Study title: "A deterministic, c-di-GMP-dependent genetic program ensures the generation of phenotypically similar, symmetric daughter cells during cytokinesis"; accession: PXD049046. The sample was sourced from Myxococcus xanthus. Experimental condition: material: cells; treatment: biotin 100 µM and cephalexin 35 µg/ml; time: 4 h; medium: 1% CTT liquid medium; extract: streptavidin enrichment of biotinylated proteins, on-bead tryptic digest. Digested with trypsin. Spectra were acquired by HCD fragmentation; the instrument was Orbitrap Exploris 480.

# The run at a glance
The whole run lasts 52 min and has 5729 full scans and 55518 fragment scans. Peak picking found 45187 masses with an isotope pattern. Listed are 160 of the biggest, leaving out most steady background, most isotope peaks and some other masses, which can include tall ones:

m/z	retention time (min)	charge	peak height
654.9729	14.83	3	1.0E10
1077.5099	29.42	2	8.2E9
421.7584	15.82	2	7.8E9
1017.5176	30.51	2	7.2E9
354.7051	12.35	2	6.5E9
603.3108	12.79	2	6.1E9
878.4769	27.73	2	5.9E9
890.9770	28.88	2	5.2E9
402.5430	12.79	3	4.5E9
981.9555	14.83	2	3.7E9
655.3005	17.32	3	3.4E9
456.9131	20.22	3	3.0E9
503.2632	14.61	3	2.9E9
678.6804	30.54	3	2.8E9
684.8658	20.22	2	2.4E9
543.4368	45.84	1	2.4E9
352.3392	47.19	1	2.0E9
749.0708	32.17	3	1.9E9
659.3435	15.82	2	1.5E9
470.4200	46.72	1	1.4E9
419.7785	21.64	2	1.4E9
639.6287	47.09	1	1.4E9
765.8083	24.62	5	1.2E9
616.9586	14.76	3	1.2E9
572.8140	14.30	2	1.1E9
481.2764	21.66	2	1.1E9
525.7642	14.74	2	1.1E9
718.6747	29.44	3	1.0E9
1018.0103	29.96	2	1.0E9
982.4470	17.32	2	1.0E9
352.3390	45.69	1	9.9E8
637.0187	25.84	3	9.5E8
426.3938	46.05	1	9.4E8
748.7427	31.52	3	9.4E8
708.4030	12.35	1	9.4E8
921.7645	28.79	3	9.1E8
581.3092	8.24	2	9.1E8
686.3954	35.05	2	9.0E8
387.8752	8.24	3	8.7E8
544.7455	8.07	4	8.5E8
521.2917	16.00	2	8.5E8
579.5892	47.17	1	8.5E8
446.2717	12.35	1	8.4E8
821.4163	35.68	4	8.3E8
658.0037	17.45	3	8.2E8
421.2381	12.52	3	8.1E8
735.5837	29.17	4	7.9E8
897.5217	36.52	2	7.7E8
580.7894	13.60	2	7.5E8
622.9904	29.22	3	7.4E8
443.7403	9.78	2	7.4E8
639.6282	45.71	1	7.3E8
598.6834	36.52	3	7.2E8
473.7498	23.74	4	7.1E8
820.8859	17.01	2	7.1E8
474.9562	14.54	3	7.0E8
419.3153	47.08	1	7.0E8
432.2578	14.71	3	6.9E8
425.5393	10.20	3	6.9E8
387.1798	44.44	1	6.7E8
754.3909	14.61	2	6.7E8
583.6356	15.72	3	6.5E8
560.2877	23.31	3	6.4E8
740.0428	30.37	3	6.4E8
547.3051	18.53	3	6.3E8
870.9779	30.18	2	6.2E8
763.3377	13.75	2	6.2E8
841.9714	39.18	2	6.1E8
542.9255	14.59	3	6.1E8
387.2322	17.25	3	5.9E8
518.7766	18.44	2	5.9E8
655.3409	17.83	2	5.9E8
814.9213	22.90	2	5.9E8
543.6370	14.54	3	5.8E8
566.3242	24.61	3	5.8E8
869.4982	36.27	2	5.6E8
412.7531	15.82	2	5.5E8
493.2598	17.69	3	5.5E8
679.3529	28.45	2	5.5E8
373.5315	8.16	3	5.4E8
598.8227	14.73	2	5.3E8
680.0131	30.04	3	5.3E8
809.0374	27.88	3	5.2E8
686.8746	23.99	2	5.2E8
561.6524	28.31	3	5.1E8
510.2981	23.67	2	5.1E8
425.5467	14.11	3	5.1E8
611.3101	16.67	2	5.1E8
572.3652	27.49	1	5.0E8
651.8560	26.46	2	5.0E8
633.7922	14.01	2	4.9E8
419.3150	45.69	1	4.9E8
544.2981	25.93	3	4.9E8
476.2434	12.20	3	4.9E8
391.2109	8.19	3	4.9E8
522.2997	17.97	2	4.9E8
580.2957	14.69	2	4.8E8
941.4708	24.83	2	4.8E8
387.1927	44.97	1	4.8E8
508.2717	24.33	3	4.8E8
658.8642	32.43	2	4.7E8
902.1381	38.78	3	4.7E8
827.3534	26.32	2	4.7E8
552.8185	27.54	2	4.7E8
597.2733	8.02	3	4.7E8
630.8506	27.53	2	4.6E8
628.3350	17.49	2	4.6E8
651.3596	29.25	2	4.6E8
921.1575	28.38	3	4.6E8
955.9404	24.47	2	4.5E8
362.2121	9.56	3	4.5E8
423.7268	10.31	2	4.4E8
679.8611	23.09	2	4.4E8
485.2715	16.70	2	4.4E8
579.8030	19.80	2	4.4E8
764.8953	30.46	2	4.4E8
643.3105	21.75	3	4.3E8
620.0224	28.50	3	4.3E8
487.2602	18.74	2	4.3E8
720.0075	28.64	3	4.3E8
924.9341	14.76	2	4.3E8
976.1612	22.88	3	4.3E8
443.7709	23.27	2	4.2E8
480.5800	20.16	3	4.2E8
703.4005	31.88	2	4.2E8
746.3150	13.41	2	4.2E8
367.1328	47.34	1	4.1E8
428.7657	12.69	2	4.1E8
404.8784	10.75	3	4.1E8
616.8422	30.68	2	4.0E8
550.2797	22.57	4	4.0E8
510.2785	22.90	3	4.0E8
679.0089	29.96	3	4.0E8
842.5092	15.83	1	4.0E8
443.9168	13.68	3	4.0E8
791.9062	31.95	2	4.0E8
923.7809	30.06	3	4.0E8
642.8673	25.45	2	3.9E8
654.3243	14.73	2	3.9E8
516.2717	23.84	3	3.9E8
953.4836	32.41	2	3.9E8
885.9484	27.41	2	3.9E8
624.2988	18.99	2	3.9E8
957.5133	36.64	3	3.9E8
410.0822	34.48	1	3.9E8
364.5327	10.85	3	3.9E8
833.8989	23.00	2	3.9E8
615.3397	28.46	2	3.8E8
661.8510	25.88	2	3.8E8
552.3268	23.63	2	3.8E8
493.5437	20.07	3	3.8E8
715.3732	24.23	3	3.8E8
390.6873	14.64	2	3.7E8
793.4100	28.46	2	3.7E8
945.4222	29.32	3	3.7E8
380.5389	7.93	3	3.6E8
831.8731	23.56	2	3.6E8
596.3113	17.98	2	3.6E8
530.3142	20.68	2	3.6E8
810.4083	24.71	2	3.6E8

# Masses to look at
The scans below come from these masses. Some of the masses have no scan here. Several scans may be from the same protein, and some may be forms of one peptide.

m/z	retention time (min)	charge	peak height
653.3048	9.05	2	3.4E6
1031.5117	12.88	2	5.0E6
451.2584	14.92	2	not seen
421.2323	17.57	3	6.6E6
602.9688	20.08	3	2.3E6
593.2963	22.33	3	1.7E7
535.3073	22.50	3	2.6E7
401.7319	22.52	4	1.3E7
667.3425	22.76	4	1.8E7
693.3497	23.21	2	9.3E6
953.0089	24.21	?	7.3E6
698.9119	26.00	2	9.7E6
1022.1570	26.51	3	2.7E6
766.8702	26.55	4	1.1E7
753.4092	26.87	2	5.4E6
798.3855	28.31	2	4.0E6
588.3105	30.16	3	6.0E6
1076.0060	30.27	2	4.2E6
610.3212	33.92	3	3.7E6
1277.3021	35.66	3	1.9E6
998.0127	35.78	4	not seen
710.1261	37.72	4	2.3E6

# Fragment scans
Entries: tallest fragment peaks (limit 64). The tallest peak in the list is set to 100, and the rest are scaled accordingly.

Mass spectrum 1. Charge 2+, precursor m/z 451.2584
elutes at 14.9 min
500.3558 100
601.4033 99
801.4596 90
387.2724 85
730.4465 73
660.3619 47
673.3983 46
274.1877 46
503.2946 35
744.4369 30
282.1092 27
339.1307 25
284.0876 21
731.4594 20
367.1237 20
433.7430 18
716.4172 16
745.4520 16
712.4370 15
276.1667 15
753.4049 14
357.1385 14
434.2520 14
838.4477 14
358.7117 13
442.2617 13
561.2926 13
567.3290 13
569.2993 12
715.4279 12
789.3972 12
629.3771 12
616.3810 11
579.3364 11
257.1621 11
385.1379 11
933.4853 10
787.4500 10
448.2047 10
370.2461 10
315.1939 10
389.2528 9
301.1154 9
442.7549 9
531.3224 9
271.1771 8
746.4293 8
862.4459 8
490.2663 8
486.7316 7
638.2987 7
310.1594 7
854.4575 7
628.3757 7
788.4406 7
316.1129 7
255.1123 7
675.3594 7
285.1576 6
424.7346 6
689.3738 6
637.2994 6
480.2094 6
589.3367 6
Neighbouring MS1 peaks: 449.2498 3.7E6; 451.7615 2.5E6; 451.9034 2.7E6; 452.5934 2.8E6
Candidate: GNETLLVR (0.99)
Interpreted peaks:
y2-NH3: 257.1621
y2: 274.1877
b3-NH3: 284.0876
b3: 301.1154
y3-NH3: 370.2461
b4-NH3: 385.1379
y3: 387.2724
y4: 500.3558
y5: 601.4033
y6-H2O: 712.4370
y6: 730.4465
Likely also present: VGAGLNITR/2 at m/z 450.77, with y2 276.1667, b4 285.1576, y3 389.2528, y4 503.2946, y5 616.3810, y6 673.3983, y7 744.4369, y8 801.4596

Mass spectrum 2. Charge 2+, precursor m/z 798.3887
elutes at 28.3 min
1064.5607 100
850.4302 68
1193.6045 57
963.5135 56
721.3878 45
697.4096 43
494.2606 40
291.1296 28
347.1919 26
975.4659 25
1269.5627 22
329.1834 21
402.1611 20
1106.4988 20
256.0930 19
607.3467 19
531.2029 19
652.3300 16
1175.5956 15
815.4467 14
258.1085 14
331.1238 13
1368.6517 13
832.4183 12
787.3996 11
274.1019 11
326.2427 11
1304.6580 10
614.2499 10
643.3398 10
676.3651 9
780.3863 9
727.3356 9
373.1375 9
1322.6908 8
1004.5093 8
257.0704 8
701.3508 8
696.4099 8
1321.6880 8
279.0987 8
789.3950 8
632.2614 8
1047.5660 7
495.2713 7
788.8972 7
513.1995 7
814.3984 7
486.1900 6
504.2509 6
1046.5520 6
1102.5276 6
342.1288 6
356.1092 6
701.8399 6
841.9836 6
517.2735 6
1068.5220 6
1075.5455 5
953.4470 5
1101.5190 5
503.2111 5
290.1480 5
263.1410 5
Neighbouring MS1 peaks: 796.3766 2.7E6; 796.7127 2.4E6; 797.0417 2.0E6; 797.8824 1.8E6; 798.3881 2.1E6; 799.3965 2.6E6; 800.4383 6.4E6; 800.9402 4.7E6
Candidate: none found

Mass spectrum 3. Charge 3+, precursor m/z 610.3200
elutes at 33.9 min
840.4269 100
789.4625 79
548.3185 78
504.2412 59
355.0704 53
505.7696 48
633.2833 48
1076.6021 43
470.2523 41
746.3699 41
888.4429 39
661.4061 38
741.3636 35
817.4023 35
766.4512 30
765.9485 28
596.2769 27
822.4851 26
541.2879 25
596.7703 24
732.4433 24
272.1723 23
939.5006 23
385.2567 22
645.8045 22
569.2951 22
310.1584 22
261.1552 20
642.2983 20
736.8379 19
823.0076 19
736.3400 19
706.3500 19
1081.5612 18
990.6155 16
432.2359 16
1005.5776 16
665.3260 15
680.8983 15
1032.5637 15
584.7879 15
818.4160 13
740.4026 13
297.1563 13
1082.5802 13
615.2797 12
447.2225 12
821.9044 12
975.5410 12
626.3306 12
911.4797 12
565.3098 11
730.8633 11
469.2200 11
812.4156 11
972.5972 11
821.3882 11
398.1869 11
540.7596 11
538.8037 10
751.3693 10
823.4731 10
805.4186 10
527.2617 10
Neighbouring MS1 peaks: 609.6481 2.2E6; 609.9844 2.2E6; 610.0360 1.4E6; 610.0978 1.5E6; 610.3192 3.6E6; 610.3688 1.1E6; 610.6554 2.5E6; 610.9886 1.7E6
Candidate: VSQAWAGPGWGALYLPR (0.99)
Interpreted peaks:
y2: 272.1723
b3-H2O: 297.1563
y3: 385.2567
int PGWGA: 469.2200
y4: 548.3185
y10++: 565.3098
y5: 661.4061
y6: 732.4433
y7: 789.4625
y8: 975.5410
y9: 1032.5637
Likely also present: NKDFTDRDAQVLGLSTDSEFVHHAWR/5 at m/z 609.70, with y3 432.2359, y4 569.2951, y5 706.3500, y6 805.4186

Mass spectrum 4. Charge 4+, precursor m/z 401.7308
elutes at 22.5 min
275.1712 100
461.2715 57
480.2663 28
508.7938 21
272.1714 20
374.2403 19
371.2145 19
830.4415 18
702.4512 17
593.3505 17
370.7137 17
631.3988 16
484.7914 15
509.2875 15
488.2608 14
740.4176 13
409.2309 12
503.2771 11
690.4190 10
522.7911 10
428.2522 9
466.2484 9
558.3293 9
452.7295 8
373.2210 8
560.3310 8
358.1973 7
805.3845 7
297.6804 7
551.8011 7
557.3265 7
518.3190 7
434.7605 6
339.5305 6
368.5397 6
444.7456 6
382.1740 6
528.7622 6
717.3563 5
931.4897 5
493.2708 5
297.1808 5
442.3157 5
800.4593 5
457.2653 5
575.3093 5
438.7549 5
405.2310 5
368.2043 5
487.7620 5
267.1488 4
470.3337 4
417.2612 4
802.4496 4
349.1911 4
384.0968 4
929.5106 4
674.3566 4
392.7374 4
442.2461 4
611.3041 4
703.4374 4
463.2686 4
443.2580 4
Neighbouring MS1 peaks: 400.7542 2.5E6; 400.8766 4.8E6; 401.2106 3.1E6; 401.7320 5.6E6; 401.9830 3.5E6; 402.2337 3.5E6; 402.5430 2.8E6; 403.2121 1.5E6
Candidate: TLKVDKDMLVSVAGK (0.99)
Interpreted peaks:
y3: 275.1712
y4: 374.2403
y5-H2O: 443.2580
y5: 461.2715
b8++: 466.2484
b9++: 522.7911
b5: 557.3265
b8: 931.4897
Likely also present: EPSFFLAHPR/3 at m/z 400.88, with y2 272.1714, y3 409.2309, y4 480.2663, y5 593.3505, y6 740.4176

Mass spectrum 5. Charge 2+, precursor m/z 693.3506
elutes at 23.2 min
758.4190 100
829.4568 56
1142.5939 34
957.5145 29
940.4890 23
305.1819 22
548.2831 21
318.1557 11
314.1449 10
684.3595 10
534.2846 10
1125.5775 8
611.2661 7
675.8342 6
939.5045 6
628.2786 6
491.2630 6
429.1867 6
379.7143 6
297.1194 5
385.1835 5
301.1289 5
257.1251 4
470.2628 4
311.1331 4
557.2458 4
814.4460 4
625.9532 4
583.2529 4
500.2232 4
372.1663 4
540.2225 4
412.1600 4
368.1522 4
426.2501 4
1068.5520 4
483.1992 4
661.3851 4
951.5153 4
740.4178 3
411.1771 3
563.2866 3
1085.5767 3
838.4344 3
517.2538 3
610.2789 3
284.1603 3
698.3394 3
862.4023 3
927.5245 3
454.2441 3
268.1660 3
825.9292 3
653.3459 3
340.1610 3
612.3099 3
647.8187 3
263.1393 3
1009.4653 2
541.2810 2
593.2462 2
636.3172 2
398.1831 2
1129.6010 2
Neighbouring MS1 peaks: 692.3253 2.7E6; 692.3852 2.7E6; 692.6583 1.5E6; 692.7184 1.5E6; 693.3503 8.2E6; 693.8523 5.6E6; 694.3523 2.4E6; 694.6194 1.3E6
Candidate: GWGQQAPLGWSAK (0.99)
Interpreted peaks:
int QQ: 257.1251
int PLG: 268.1660
b3: 301.1289
y3: 305.1819
int GQQ: 314.1449
int WGQ: 372.1663
y7++: 379.7143
int GQQA: 385.1835
b4-H2O: 411.1771
b4-NH3: 412.1600
b4: 429.1867
int PLGW: 454.2441
y4: 491.2630
int WGQQ: 500.2232
y10-H2O++: 534.2846
b5-NH3: 540.2225
y5: 548.2831
b5: 557.2458
y11-NH3++: 563.2866
b6-H2O: 610.2789
int PLGWSA: 612.3099
b6: 628.2786
y7: 758.4190
y8: 829.4568
y9-H2O: 939.5045
y9-NH3: 940.4890
y9: 957.5145
y10-NH3: 1068.5520
y10: 1085.5767
y11-NH3: 1125.5775
y11: 1142.5939

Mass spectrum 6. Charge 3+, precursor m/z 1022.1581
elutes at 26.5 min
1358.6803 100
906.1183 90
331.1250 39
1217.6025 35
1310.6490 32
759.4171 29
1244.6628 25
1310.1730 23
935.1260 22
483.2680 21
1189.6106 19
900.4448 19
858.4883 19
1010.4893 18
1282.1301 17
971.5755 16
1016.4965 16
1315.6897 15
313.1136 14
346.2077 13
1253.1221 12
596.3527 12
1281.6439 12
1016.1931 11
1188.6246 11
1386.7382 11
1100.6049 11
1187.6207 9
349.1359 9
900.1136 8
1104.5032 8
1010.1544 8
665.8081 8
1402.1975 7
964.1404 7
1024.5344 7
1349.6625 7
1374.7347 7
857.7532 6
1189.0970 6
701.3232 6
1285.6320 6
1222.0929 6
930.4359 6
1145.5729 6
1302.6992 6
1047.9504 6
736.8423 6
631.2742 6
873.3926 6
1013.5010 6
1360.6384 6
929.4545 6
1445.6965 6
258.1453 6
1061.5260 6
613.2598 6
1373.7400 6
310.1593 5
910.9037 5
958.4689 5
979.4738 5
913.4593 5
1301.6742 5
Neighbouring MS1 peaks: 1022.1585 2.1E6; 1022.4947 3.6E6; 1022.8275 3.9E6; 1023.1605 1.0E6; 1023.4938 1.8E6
Candidate: SSSSPGGAGSNELRFEDAAGSELVYLHAQK (0.99)
Interpreted peaks:
y2-NH3: 258.1453
b4-H2O: 331.1250
y3: 346.2077
b4: 349.1359
y4: 483.2680
y5: 596.3527
b8-H2O: 613.2598
b8: 631.2742
y6: 759.4171
y7: 858.4883
b19++: 910.9037
y27+++: 935.1260
y17-H2O++: 958.4689
y28+++: 964.1404
y8: 971.5755
parent-NH3+++: 1016.4965
y9: 1100.6049
y20++: 1145.5729
y10: 1187.6207
y10 isotope: 1188.6246
y21++: 1189.0970
y22++: 1217.6025
y11: 1244.6628
y23++: 1253.1221
y24++: 1281.6439
y12: 1315.6897
y26-H2O++: 1349.6625
y26++: 1358.6803
y13: 1386.7382
y27++: 1402.1975
y28++: 1445.6965

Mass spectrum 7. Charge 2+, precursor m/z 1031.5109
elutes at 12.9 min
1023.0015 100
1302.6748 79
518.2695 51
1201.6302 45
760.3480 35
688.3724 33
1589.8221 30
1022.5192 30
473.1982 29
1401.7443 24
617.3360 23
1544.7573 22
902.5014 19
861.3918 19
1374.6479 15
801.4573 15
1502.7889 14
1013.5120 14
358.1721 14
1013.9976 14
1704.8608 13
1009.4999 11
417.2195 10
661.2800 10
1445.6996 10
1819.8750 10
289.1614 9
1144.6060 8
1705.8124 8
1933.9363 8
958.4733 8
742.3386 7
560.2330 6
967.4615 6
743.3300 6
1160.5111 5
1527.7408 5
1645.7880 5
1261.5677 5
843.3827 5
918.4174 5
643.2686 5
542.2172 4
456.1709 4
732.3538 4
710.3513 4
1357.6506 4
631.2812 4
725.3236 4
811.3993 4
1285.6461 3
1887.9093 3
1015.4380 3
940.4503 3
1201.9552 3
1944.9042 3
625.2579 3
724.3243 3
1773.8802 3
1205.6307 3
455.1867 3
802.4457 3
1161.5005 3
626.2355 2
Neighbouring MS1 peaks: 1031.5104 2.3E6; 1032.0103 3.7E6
Candidate: KNDDSTVTGNQTLAVTQNR (0.99)
Interpreted peaks:
y2: 289.1614
b3: 358.1721
y3: 417.2195
b4-H2O: 455.1867
b4-NH3: 456.1709
b4: 473.1982
y4: 518.2695
b5-H2O: 542.2172
b5: 560.2330
y5: 617.3360
b12++: 631.2812
b6-H2O: 643.2686
b6: 661.2800
y6: 688.3724
a7: 732.3538
b7-H2O: 742.3386
b7-NH3: 743.3300
b7: 760.3480
y7: 801.4573
b8-H2O: 843.3827
b8: 861.3918
y8: 902.5014
b9: 918.4174
y18++: 967.4615
b10-NH3: 1015.4380
parent-H2O++: 1022.5192
parent-NH3++: 1023.0015
y10: 1144.6060
b11: 1160.5111
y11: 1201.6302
b12: 1261.5677
y12-NH3: 1285.6461
y12: 1302.6748
b13: 1374.6479
y13: 1401.7443
b14: 1445.6996
y14: 1502.7889
b15-NH3: 1527.7408
b15: 1544.7573
y15: 1589.8221
b16: 1645.7880
y16: 1704.8608
b17: 1773.8802
y17: 1819.8750
b18: 1887.9093
y18: 1933.9363

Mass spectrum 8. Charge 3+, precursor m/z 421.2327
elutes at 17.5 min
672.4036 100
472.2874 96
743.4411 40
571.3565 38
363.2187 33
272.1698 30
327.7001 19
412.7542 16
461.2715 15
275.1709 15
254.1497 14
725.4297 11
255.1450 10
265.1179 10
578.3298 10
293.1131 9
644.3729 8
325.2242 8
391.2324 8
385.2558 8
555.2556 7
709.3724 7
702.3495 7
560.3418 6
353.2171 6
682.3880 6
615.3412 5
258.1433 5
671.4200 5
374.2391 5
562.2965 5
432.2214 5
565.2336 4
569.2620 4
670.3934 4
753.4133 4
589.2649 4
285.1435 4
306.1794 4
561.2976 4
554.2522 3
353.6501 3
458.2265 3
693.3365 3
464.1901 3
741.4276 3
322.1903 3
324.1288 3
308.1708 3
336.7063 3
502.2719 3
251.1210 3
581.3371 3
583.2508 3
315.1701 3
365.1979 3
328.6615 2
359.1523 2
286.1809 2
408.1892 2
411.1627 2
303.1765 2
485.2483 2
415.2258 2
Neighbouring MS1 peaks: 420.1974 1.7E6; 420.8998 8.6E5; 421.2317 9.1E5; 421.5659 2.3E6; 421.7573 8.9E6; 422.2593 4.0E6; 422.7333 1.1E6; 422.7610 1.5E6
Relative to scan 4, the neutral mass is about 342.22 Da lighter. Shared peaks include scan 4's y3, y4 and y5. Moved by the same mass: that scan's b8 to 589.2649 (b5 here).
Candidate: VDKDMLVSVAGK (0.90)
Interpreted peaks:
y3-NH3: 258.1433
y3: 275.1709
y4: 374.2391
parent-H2O+++: 415.2258
b4: 458.2265
y5: 461.2715
y6: 560.3418
b5: 589.2649
b6: 702.3495

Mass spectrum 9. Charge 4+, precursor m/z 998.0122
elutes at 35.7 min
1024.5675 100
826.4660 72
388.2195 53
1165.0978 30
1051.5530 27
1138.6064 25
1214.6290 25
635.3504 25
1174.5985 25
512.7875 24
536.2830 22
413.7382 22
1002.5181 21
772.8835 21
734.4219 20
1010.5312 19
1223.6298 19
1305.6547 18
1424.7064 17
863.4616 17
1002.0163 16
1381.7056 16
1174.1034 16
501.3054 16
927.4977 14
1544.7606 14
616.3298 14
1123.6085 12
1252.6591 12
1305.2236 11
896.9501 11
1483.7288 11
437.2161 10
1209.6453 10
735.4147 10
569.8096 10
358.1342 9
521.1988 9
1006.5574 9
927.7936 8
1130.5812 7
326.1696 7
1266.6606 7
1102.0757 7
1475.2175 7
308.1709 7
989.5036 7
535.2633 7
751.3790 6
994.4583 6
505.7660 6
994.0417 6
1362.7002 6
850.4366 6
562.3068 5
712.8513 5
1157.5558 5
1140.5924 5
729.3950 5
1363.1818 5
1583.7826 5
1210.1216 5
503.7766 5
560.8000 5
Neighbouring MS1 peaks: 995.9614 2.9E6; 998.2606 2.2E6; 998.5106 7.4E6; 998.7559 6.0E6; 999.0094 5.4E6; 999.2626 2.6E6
Candidate: IGHEVVVEFLEGDPDRPIVTGSVYNGANPTPIDLPGSK (0.99)
Interpreted peaks:
b3: 308.1709
int PID: 326.1696
y4: 388.2195
y8++: 413.7382
b4: 437.2161
y5: 501.3054
y10-H2O++: 503.7766
b9++: 505.7660
y10++: 512.7875
b5: 536.2830
y11-H2O++: 560.8000
b10++: 562.3068
y11++: 569.8096
y6: 616.3298
b6: 635.3504
b13++: 712.8513
b7: 734.4219
y8: 826.4660
b8: 863.4616
b16++: 896.9501
b18++: 1002.0163
b18++ isotope: 1002.5181
y10-H2O: 1006.5574
b9: 1010.5312
y10: 1024.5675
b19++: 1051.5530
b20++: 1102.0757
b10: 1123.6085
b21++: 1130.5812
y11: 1138.6064
b22-H2O++: 1165.0978
b22++: 1174.1034
b22++ isotope: 1174.5985
y12: 1209.6453
b23-H2O++: 1214.6290
b23++: 1223.6298
b11: 1252.6591
y13: 1266.6606
y14-H2O: 1362.7002
b26-H2O++: 1381.7056
b13: 1424.7064

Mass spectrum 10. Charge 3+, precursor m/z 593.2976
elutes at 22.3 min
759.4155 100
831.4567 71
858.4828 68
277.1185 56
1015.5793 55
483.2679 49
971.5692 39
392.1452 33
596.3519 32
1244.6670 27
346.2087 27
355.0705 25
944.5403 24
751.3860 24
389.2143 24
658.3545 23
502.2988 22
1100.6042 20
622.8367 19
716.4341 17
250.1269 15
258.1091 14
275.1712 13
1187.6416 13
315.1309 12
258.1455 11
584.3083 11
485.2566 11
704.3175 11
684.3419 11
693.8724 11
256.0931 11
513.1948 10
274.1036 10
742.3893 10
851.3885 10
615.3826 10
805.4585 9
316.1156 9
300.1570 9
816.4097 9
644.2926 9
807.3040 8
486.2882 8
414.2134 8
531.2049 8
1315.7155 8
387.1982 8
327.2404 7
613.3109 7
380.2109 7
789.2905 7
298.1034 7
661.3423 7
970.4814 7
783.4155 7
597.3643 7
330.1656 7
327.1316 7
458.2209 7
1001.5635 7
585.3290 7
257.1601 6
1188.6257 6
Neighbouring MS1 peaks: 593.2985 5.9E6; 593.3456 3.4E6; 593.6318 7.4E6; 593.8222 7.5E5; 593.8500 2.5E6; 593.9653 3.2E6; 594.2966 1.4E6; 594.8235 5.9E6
Against scan 6, the neutral mass is about 1286.58 Da lighter. Recurring here: that scan's y4, y5, y6, y7, y8, y9, y10 and y11.
Candidate: FEDAAGSELVYLHAQK (0.99)
Interpreted peaks:
int GSE-H2O: 256.0931
y2-H2O: 257.1601
int DAA: 258.1091
y2-NH3: 258.1455
int GSE: 274.1036
y2: 275.1712
b2: 277.1185
int EDA-H2O: 298.1034
int DAAG: 315.1309
int EDA: 316.1156
int SEL: 330.1656
y3: 346.2087
y6++: 380.2109
b3: 392.1452
int YLH: 414.2134
y4: 483.2679
y8++: 486.2882
y5: 596.3519
y11++: 622.8367
y12++: 658.3545
y13++: 693.8724
y6-NH3: 742.3893
y14++: 751.3860
y6: 759.4155
y7: 858.4828
y8: 971.5692
y9: 1100.6042
y10: 1187.6416
y11: 1244.6670

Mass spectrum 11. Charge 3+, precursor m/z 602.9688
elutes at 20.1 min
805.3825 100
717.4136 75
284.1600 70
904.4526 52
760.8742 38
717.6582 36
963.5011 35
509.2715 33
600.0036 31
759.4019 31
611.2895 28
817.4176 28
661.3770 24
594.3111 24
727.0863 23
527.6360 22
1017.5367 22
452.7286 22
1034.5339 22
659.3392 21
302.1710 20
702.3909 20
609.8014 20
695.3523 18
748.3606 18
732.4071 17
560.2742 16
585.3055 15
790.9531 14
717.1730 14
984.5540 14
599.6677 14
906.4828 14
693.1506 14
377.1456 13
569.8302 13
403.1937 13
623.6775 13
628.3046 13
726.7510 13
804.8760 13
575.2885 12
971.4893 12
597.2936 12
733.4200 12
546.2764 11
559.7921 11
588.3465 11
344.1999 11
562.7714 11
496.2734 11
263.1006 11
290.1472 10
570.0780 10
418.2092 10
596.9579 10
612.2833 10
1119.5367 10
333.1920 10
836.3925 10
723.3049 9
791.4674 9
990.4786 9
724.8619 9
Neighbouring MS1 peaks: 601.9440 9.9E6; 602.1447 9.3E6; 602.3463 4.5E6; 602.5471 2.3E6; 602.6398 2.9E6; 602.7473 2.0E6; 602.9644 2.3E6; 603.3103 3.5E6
Candidate: DFNIVVEN(+0.98)DKTQEVR (0.40); else DFNIVVENDKTQ(+0.98)EVR (0.05)
These differ only in where the modification sits.
Interpreted peaks, assuming the first:
b2: 263.1006
b3: 377.1456
y9++: 560.2742
parent-H2O+++: 596.9579
parent-NH3+++: 597.2936
y10++: 609.8014
y11++: 659.3392
b7: 817.4176
y8: 990.4786
y9: 1119.5367

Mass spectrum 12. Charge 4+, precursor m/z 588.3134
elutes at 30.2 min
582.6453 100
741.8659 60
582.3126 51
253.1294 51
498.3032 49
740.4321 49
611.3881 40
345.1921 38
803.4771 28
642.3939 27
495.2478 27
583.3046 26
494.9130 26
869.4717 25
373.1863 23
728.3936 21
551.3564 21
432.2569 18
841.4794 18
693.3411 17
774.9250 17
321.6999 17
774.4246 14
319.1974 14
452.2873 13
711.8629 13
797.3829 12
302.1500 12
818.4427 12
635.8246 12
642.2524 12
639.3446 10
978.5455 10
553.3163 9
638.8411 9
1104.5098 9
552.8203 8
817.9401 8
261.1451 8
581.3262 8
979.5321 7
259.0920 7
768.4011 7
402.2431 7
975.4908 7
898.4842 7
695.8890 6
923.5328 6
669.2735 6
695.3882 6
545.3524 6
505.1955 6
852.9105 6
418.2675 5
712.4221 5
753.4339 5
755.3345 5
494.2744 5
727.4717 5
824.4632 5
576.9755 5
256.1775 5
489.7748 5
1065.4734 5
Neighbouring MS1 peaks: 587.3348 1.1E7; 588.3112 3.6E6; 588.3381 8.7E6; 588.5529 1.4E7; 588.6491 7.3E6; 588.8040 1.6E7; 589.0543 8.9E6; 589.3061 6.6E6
Candidate: unknown
Several fragments fit a peptide of similar m/z: VRLELEEPDYEHIFYVTAK/4 at m/z 588.55, with b2 256.1775, y3 319.1974, y4 418.2675, b4 498.3032, y5 581.3262, b5 611.3881, y6 728.3936, b6 740.4321, y7 841.4794, b7 869.4717, y8 978.5455

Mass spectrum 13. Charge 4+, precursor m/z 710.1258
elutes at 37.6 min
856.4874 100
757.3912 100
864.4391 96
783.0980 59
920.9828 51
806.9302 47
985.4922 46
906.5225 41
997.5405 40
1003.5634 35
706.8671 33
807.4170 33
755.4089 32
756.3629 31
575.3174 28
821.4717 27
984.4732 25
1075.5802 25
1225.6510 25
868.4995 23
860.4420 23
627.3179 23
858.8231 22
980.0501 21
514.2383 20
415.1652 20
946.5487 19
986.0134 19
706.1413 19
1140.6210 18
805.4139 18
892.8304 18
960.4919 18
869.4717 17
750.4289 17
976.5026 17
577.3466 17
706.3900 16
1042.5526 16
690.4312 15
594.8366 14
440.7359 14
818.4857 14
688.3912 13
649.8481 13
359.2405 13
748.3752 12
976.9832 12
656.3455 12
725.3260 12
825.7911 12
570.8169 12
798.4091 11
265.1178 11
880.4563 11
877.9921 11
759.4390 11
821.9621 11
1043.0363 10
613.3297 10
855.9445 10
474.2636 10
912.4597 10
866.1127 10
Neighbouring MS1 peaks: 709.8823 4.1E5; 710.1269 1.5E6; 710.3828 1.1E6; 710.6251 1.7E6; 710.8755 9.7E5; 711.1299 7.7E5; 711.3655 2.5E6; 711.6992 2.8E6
Candidate: LKPGMEVLELDVTNSAHFPALTDALR (0.99)
Interpreted peaks:
y3: 359.2405
int PGME: 415.1652
y4: 474.2636
y10++: 570.8169
y5: 575.3174
b11++: 613.3297
int PGMEVL: 627.3179
y12++: 649.8481
b6: 656.3455
y6: 688.3912
y13++: 706.8671
y14-H2O++: 748.3752
b7: 755.4089
y14++: 757.3912
y7: 759.4390
y15-NH3++: 798.4091
b15-NH3++: 805.4139
y15++: 806.9302
y8: 856.4874
y16++: 864.4391
y24+++: 866.1127
b8: 868.4995
y17-NH3++: 912.4597
y17++: 920.9828
y18-H2O++: 976.5026
y18-NH3++: 976.9832
y18++: 985.4922
b9: 997.5405
y9: 1003.5634
y10: 1140.6210
b11: 1225.6510
Likely also present: TELEQQLAALFR/2 at m/z 709.88, with y5 577.3466, y6 690.4312, y7 818.4857, y8 946.5487

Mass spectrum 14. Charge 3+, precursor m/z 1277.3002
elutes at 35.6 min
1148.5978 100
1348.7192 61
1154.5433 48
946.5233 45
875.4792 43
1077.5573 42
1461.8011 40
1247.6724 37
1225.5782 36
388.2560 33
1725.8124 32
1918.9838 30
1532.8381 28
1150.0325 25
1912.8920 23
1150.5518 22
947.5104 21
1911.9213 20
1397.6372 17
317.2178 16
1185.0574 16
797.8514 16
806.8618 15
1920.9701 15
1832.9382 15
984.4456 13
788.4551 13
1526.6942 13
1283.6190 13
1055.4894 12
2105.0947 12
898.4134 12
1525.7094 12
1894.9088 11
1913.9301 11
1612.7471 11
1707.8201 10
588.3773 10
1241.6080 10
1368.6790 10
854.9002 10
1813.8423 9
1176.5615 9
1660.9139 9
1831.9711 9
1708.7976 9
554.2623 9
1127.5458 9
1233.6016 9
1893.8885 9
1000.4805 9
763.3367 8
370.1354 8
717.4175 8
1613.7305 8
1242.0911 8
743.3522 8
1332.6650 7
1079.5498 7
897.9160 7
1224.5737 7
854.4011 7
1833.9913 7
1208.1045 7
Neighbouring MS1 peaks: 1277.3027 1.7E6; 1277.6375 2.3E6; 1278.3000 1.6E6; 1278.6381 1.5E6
Candidate: STTVGGNHTEAVAGDQSISVSGNQALTVAMASAETVALGK (0.99)
Interpreted peaks:
y3: 317.2178
y4: 388.2560
y6: 588.3773
y7: 717.4175
b16++: 763.3367
y8: 788.4551
b17-H2O++: 797.8514
b17++: 806.8618
b18-H2O++: 854.4011
b18-NH3++: 854.9002
y9: 875.4792
b19-H2O++: 897.9160
b19-NH3++: 898.4134
y10: 946.5233
b10: 984.4456
b11: 1055.4894
y11: 1077.5573
y12: 1148.5978
b12: 1154.5433
b25-NH3++: 1176.5615
b25++: 1185.0574
b13: 1225.5782
b26++: 1241.6080
y13: 1247.6724
b27-NH3++: 1283.6190
b28-H2O++: 1332.6650
y14: 1348.7192
b29-NH3++: 1368.6790
b15: 1397.6372
y15: 1461.8011
b16: 1525.7094
y16: 1532.8381
b17: 1612.7471
y17: 1660.9139
b18-H2O: 1707.8201
b18-NH3: 1708.7976
b18: 1725.8124
y19: 1831.9711
b20-H2O: 1893.8885
b20-NH3: 1894.9088
b20: 1911.9213
y20: 1918.9838
y22: 2105.0947

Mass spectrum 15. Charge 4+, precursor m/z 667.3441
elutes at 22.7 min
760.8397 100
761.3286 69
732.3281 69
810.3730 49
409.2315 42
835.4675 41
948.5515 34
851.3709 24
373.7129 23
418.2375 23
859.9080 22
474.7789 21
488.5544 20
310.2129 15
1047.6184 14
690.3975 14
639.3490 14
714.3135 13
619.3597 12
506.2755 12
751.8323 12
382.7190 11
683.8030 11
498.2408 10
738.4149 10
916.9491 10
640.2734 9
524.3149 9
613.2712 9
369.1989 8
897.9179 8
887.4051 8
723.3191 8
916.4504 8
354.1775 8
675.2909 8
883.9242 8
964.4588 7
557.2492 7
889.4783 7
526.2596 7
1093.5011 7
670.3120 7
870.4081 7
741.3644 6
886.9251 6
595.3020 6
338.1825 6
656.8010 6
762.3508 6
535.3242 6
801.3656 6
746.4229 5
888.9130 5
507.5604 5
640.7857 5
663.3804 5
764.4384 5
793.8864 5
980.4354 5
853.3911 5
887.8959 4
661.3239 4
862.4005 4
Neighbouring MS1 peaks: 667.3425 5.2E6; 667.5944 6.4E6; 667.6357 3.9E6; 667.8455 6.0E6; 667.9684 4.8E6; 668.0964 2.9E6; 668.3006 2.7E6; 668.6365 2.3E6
Candidate: PVIPGAQTAIVVGPSGEEIHTDEHGR (0.99)
Interpreted peaks:
b3: 310.2129
int PGAQ: 354.1775
y3: 369.1989
y13+++: 488.5544
y4: 498.2408
y14+++: 507.5604
int PGAQTA: 526.2596
b6: 535.3242
y5: 613.2712
b7: 663.3804
y12-NH3++: 675.2909
y12++: 683.8030
y6: 714.3135
y13-H2O++: 723.3191
y13++: 732.3281
b8-H2O: 746.4229
y14-H2O++: 751.8323
y14++: 760.8397
y15-H2O++: 801.3656
y15++: 810.3730
b9: 835.4675
y7: 851.3709
y16++: 859.9080
y17++: 916.4504
y17++ isotope: 916.9491
b10: 948.5515
y8: 964.4588
b11: 1047.6184
y9: 1093.5011

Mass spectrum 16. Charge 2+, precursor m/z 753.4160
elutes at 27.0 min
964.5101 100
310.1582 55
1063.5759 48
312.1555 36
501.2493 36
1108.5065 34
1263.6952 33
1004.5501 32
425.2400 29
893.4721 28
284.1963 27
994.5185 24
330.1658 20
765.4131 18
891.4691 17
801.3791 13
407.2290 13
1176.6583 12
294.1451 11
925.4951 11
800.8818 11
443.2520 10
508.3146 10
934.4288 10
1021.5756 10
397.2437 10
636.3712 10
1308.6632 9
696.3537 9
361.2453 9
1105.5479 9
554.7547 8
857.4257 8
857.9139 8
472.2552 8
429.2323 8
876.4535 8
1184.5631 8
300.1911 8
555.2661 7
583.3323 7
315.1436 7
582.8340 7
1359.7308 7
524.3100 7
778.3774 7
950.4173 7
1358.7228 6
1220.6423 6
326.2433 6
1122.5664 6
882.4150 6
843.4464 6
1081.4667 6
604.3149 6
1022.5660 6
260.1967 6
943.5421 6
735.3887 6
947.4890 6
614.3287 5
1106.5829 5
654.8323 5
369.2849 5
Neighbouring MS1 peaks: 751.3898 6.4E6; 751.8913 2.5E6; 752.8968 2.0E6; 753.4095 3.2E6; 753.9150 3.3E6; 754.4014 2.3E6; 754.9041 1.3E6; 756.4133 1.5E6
Candidate: EISLVAQEQFTLK (0.99)
Interpreted peaks:
y2: 260.1967
int LVA: 284.1963
int SLV: 300.1911
b3-H2O: 312.1555
b3: 330.1658
y3: 361.2453
b4-H2O: 425.2400
b4: 443.2520
y4: 508.3146
b5-H2O: 524.3100
y5: 636.3712
y6: 765.4131
y7-NH3: 876.4535
y7: 893.4721
y8-NH3: 947.4890
y8: 964.5101
y9: 1063.5759
y10: 1176.6583
y11: 1263.6952

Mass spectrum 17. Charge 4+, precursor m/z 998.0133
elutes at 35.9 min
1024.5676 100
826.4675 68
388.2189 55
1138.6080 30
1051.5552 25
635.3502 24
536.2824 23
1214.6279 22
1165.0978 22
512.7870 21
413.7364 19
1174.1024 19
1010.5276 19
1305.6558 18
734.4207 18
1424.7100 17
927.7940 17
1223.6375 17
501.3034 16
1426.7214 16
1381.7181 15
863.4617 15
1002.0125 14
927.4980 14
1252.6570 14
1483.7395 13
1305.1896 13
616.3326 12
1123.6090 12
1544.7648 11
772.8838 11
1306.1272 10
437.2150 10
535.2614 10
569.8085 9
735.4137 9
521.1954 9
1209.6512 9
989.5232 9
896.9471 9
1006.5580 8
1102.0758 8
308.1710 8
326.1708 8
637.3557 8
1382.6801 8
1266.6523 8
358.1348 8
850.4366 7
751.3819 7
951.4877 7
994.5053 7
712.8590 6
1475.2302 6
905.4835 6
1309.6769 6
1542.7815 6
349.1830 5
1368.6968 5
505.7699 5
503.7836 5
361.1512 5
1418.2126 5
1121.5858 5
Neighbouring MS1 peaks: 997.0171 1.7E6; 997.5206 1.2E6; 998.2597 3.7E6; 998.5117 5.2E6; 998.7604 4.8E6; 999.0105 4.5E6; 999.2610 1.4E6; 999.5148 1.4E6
The same precursor as scan 9 and at about the same time. Shared peaks include scan 9's y6, y8, y8++, y10, y10++, y11, y11++ and y12.
Candidate: IGHEVVVEFLEGDPDRPIVTGSVYNGANPTPIDLPGSK (0.99)
Interpreted peaks:
b3: 308.1710
int PID: 326.1708
y4: 388.2189
y8++: 413.7364
b4: 437.2150
y5: 501.3034
y10-H2O++: 503.7836
b9++: 505.7699
y10++: 512.7870
b5: 536.2824
y11++: 569.8085
y6: 616.3326
b6: 635.3502
int PTPIDL: 637.3557
b13++: 712.8590
b7: 734.4207
y8: 826.4675
b8: 863.4617
b16++: 896.9471
b18++: 1002.0125
y10-H2O: 1006.5580
b9: 1010.5276
y10: 1024.5676
b19++: 1051.5552
b20++: 1102.0758
y11-NH3: 1121.5858
b10: 1123.6090
y11: 1138.6080
b22-H2O++: 1165.0978
b22++: 1174.1024
y12: 1209.6512
b23-H2O++: 1214.6279
b23++: 1223.6375
b11: 1252.6570
b12: 1309.6769
b13: 1424.7100

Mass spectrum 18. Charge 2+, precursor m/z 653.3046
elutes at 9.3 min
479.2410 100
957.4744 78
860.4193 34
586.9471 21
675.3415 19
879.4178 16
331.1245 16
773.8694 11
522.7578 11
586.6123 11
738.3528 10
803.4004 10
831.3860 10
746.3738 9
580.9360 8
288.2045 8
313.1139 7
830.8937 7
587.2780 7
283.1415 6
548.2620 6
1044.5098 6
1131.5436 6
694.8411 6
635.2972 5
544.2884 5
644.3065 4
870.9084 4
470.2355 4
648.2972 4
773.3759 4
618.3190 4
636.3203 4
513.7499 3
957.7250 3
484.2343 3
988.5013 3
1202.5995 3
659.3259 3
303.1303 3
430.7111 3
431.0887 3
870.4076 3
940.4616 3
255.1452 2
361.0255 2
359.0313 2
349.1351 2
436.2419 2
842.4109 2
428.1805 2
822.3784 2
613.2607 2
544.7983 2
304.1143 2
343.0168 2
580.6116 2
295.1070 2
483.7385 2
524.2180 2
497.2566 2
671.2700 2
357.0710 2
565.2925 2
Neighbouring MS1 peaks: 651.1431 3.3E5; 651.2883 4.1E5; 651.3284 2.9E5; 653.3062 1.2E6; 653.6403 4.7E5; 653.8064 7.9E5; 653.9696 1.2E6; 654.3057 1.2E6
Against scan 6, the neutral mass is about 1758.86 Da lighter. Shared peaks include scan 6's b4. Shifted by that mass, divided by the ion's charge: that scan's y26++ to 479.2410 (y10++ here), y27++ to 522.7578 (y11++ here).
Candidate: SSSSPGGAGSNELR (0.99)
Interpreted peaks:
int PGGA: 283.1415
y2: 288.2045
b4-H2O: 331.1245
b4: 349.1351
b5-H2O: 428.1805
y9++: 430.7111
y10-H2O++: 470.2355
y10++: 479.2410
y11-H2O++: 513.7499
y11++: 522.7578
b8-H2O: 613.2607
y5: 618.3190
parent-H2O++: 644.3065
y6: 675.3415
y7: 746.3738
y8: 803.4004
y9-H2O: 842.4109
y9: 860.4193
y10: 957.4744
y11: 1044.5098
y12: 1131.5436
Likely also present: SNPNASADDVKSHAESTTK/3 at m/z 653.64, with y4 436.2419, y6 636.3203, y7 773.3759, y9 988.5013, y11 1202.5995

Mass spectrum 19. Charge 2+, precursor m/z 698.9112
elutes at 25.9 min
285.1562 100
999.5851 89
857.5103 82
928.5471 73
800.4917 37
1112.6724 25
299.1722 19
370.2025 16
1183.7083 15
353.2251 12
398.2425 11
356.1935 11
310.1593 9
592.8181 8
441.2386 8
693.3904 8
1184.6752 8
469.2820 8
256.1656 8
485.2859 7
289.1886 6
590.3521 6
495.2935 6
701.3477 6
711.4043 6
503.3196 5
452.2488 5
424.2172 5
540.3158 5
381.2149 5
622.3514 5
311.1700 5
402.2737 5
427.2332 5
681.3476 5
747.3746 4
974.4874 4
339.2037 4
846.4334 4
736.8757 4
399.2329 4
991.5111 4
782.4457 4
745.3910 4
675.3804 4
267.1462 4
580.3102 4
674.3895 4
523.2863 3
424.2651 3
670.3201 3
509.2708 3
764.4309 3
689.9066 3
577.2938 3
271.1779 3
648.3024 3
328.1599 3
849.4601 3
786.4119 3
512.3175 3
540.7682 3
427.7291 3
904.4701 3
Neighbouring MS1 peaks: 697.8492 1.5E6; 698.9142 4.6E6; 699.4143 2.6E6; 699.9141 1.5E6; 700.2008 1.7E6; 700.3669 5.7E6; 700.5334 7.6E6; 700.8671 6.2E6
Candidate: VNALAAGPLSTIAAK (0.98)
Interpreted peaks:
int ALA: 256.1656
b3-H2O: 267.1462
y3-H2O: 271.1779
b3: 285.1562
y3: 289.1886
int NAL: 299.1722
int AGPL: 339.2037
b4-NH3: 381.2149
b4: 398.2425
y4: 402.2737
b5-NH3: 452.2488
b5: 469.2820
y5: 503.3196
a6: 512.3175
b6-NH3: 523.2863
b6: 540.3158
b7-NH3: 580.3102
y6: 590.3521
parent-H2O++: 689.9066
y8: 800.4917
y9: 857.5103
y10: 928.5471
y11: 999.5851
y12: 1112.6724
y13: 1183.7083

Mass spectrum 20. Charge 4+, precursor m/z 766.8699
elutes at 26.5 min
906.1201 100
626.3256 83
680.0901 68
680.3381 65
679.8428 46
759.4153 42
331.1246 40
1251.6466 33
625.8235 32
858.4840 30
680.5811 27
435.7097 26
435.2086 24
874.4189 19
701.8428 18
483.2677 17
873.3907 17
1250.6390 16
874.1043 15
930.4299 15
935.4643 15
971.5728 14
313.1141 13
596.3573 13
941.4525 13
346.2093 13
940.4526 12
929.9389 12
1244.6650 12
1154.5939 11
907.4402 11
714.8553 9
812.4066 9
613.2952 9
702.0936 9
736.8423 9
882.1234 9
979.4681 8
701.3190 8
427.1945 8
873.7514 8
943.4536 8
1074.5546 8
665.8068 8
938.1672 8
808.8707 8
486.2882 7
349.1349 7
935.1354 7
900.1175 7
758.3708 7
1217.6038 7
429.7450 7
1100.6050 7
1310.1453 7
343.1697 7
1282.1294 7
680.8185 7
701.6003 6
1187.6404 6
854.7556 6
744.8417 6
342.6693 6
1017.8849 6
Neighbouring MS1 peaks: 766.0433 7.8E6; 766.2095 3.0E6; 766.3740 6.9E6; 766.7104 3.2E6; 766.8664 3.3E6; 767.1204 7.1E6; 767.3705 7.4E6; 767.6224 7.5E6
The same neutral mass as scan 6, in a different charge state and at about the same time. Shared peaks include that scan's y6, y7, y8, y9, y10, y11, y22++ and y27+++.
Candidate: SSSSPGGAGSNELRFEDAAGSELVYLHAQK (0.90)
Interpreted peaks:
b4-H2O: 331.1246
y3: 346.2093
b4: 349.1349
int PGGAGS: 427.1945
y7++: 429.7450
y4: 483.2677
y8++: 486.2882
y5: 596.3573
y27++++: 701.6003
y6: 759.4153
y24+++: 854.7556
y7: 858.4840
y26+++: 906.1201
y27+++: 935.1354
y27+++ isotope: 935.4643
y8: 971.5728
y9: 1100.6050
y10: 1187.6404
y22++: 1217.6038
y11: 1244.6650
y25++: 1310.1453

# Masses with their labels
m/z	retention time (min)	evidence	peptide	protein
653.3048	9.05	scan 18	SSSSPGGAGSNELR	Rhs element Vgr family protein (Q1D312)
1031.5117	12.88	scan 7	KNDDSTVTGNQTLAVTQNR	Rhs element Vgr family protein (Q1D312)
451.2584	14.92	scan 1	GNETLLVR	Rhs element Vgr family protein (Q1D312)
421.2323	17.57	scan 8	VDKDMLVSVAGK	Rhs element Vgr family protein (Q1D312)
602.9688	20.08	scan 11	DFNIVVEN(+0.98)DKTQEVR (only a guess)	Rhs element Vgr family protein (Q1D312), if the peptide is right
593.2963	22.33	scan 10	FEDAAGSELVYLHAQK	Rhs element Vgr family protein (Q1D312)
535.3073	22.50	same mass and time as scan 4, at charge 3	TLKVDKDMLVSVAGK	Rhs element Vgr family protein (Q1D312)
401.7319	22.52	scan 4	TLKVDKDMLVSVAGK	Rhs element Vgr family protein (Q1D312)
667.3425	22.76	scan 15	PVIPGAQTAIVVGPSGEEIHTDEHGR	Rhs element Vgr family protein (Q1D312)
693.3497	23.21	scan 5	GWGQQAPLGWSAK	Enoyl-[acyl-carrier-protein] reductase [NADH] (Q1CZK4)
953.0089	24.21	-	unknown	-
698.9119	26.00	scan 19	VNALAAGPLSTIAAK	Enoyl-[acyl-carrier-protein] reductase [NADH] (Q1CZK4)
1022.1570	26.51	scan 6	SSSSPGGAGSNELRFEDAAGSELVYLHAQK	Rhs element Vgr family protein (Q1D312)
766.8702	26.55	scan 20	SSSSPGGAGSNELRFEDAAGSELVYLHAQK	Rhs element Vgr family protein (Q1D312)
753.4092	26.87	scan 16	EISLVAQEQFTLK	Rhs element Vgr family protein (Q1D312)
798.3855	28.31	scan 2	unknown	-
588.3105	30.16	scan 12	unknown	-
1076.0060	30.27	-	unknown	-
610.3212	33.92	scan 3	VSQAWAGPGWGALYLPR	Rhs element Vgr family protein (Q1D312)
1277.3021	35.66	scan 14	STTVGGNHTEAVAGDQSISVSGNQALTVAMASAETVALGK	Rhs element Vgr family protein (Q1D312)
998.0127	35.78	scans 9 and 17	IGHEVVVEFLEGDPDRPIVTGSVYNGANPTPIDLPGSK	Rhs element Vgr family protein (Q1D312)
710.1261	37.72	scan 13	LKPGMEVLELDVTNSAHFPALTDALR	Enoyl-[acyl-carrier-protein] reductase [NADH] (Q1CZK4)

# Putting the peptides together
- Scans 1, 3, 4, 6, 7, 8, 9, 10, 14, 15, 16, 17, 18 and 20: 12 peptides of Rhs element Vgr family protein (MXAN_4800, Q1D312). These scans cover residues 373-398, 421-475, 482-511, 527-534, 551-609, 674-688 and 703-715 of its 754 residues. Scan 11 may belong here too.
- Scans 5, 13 and 19: 3 peptides of Enoyl-[acyl-carrier-protein] reductase [NADH] (MXAN_6034, Q1CZK4). These scans cover residues 53-78, 181-195 and 206-218 of its 272 residues.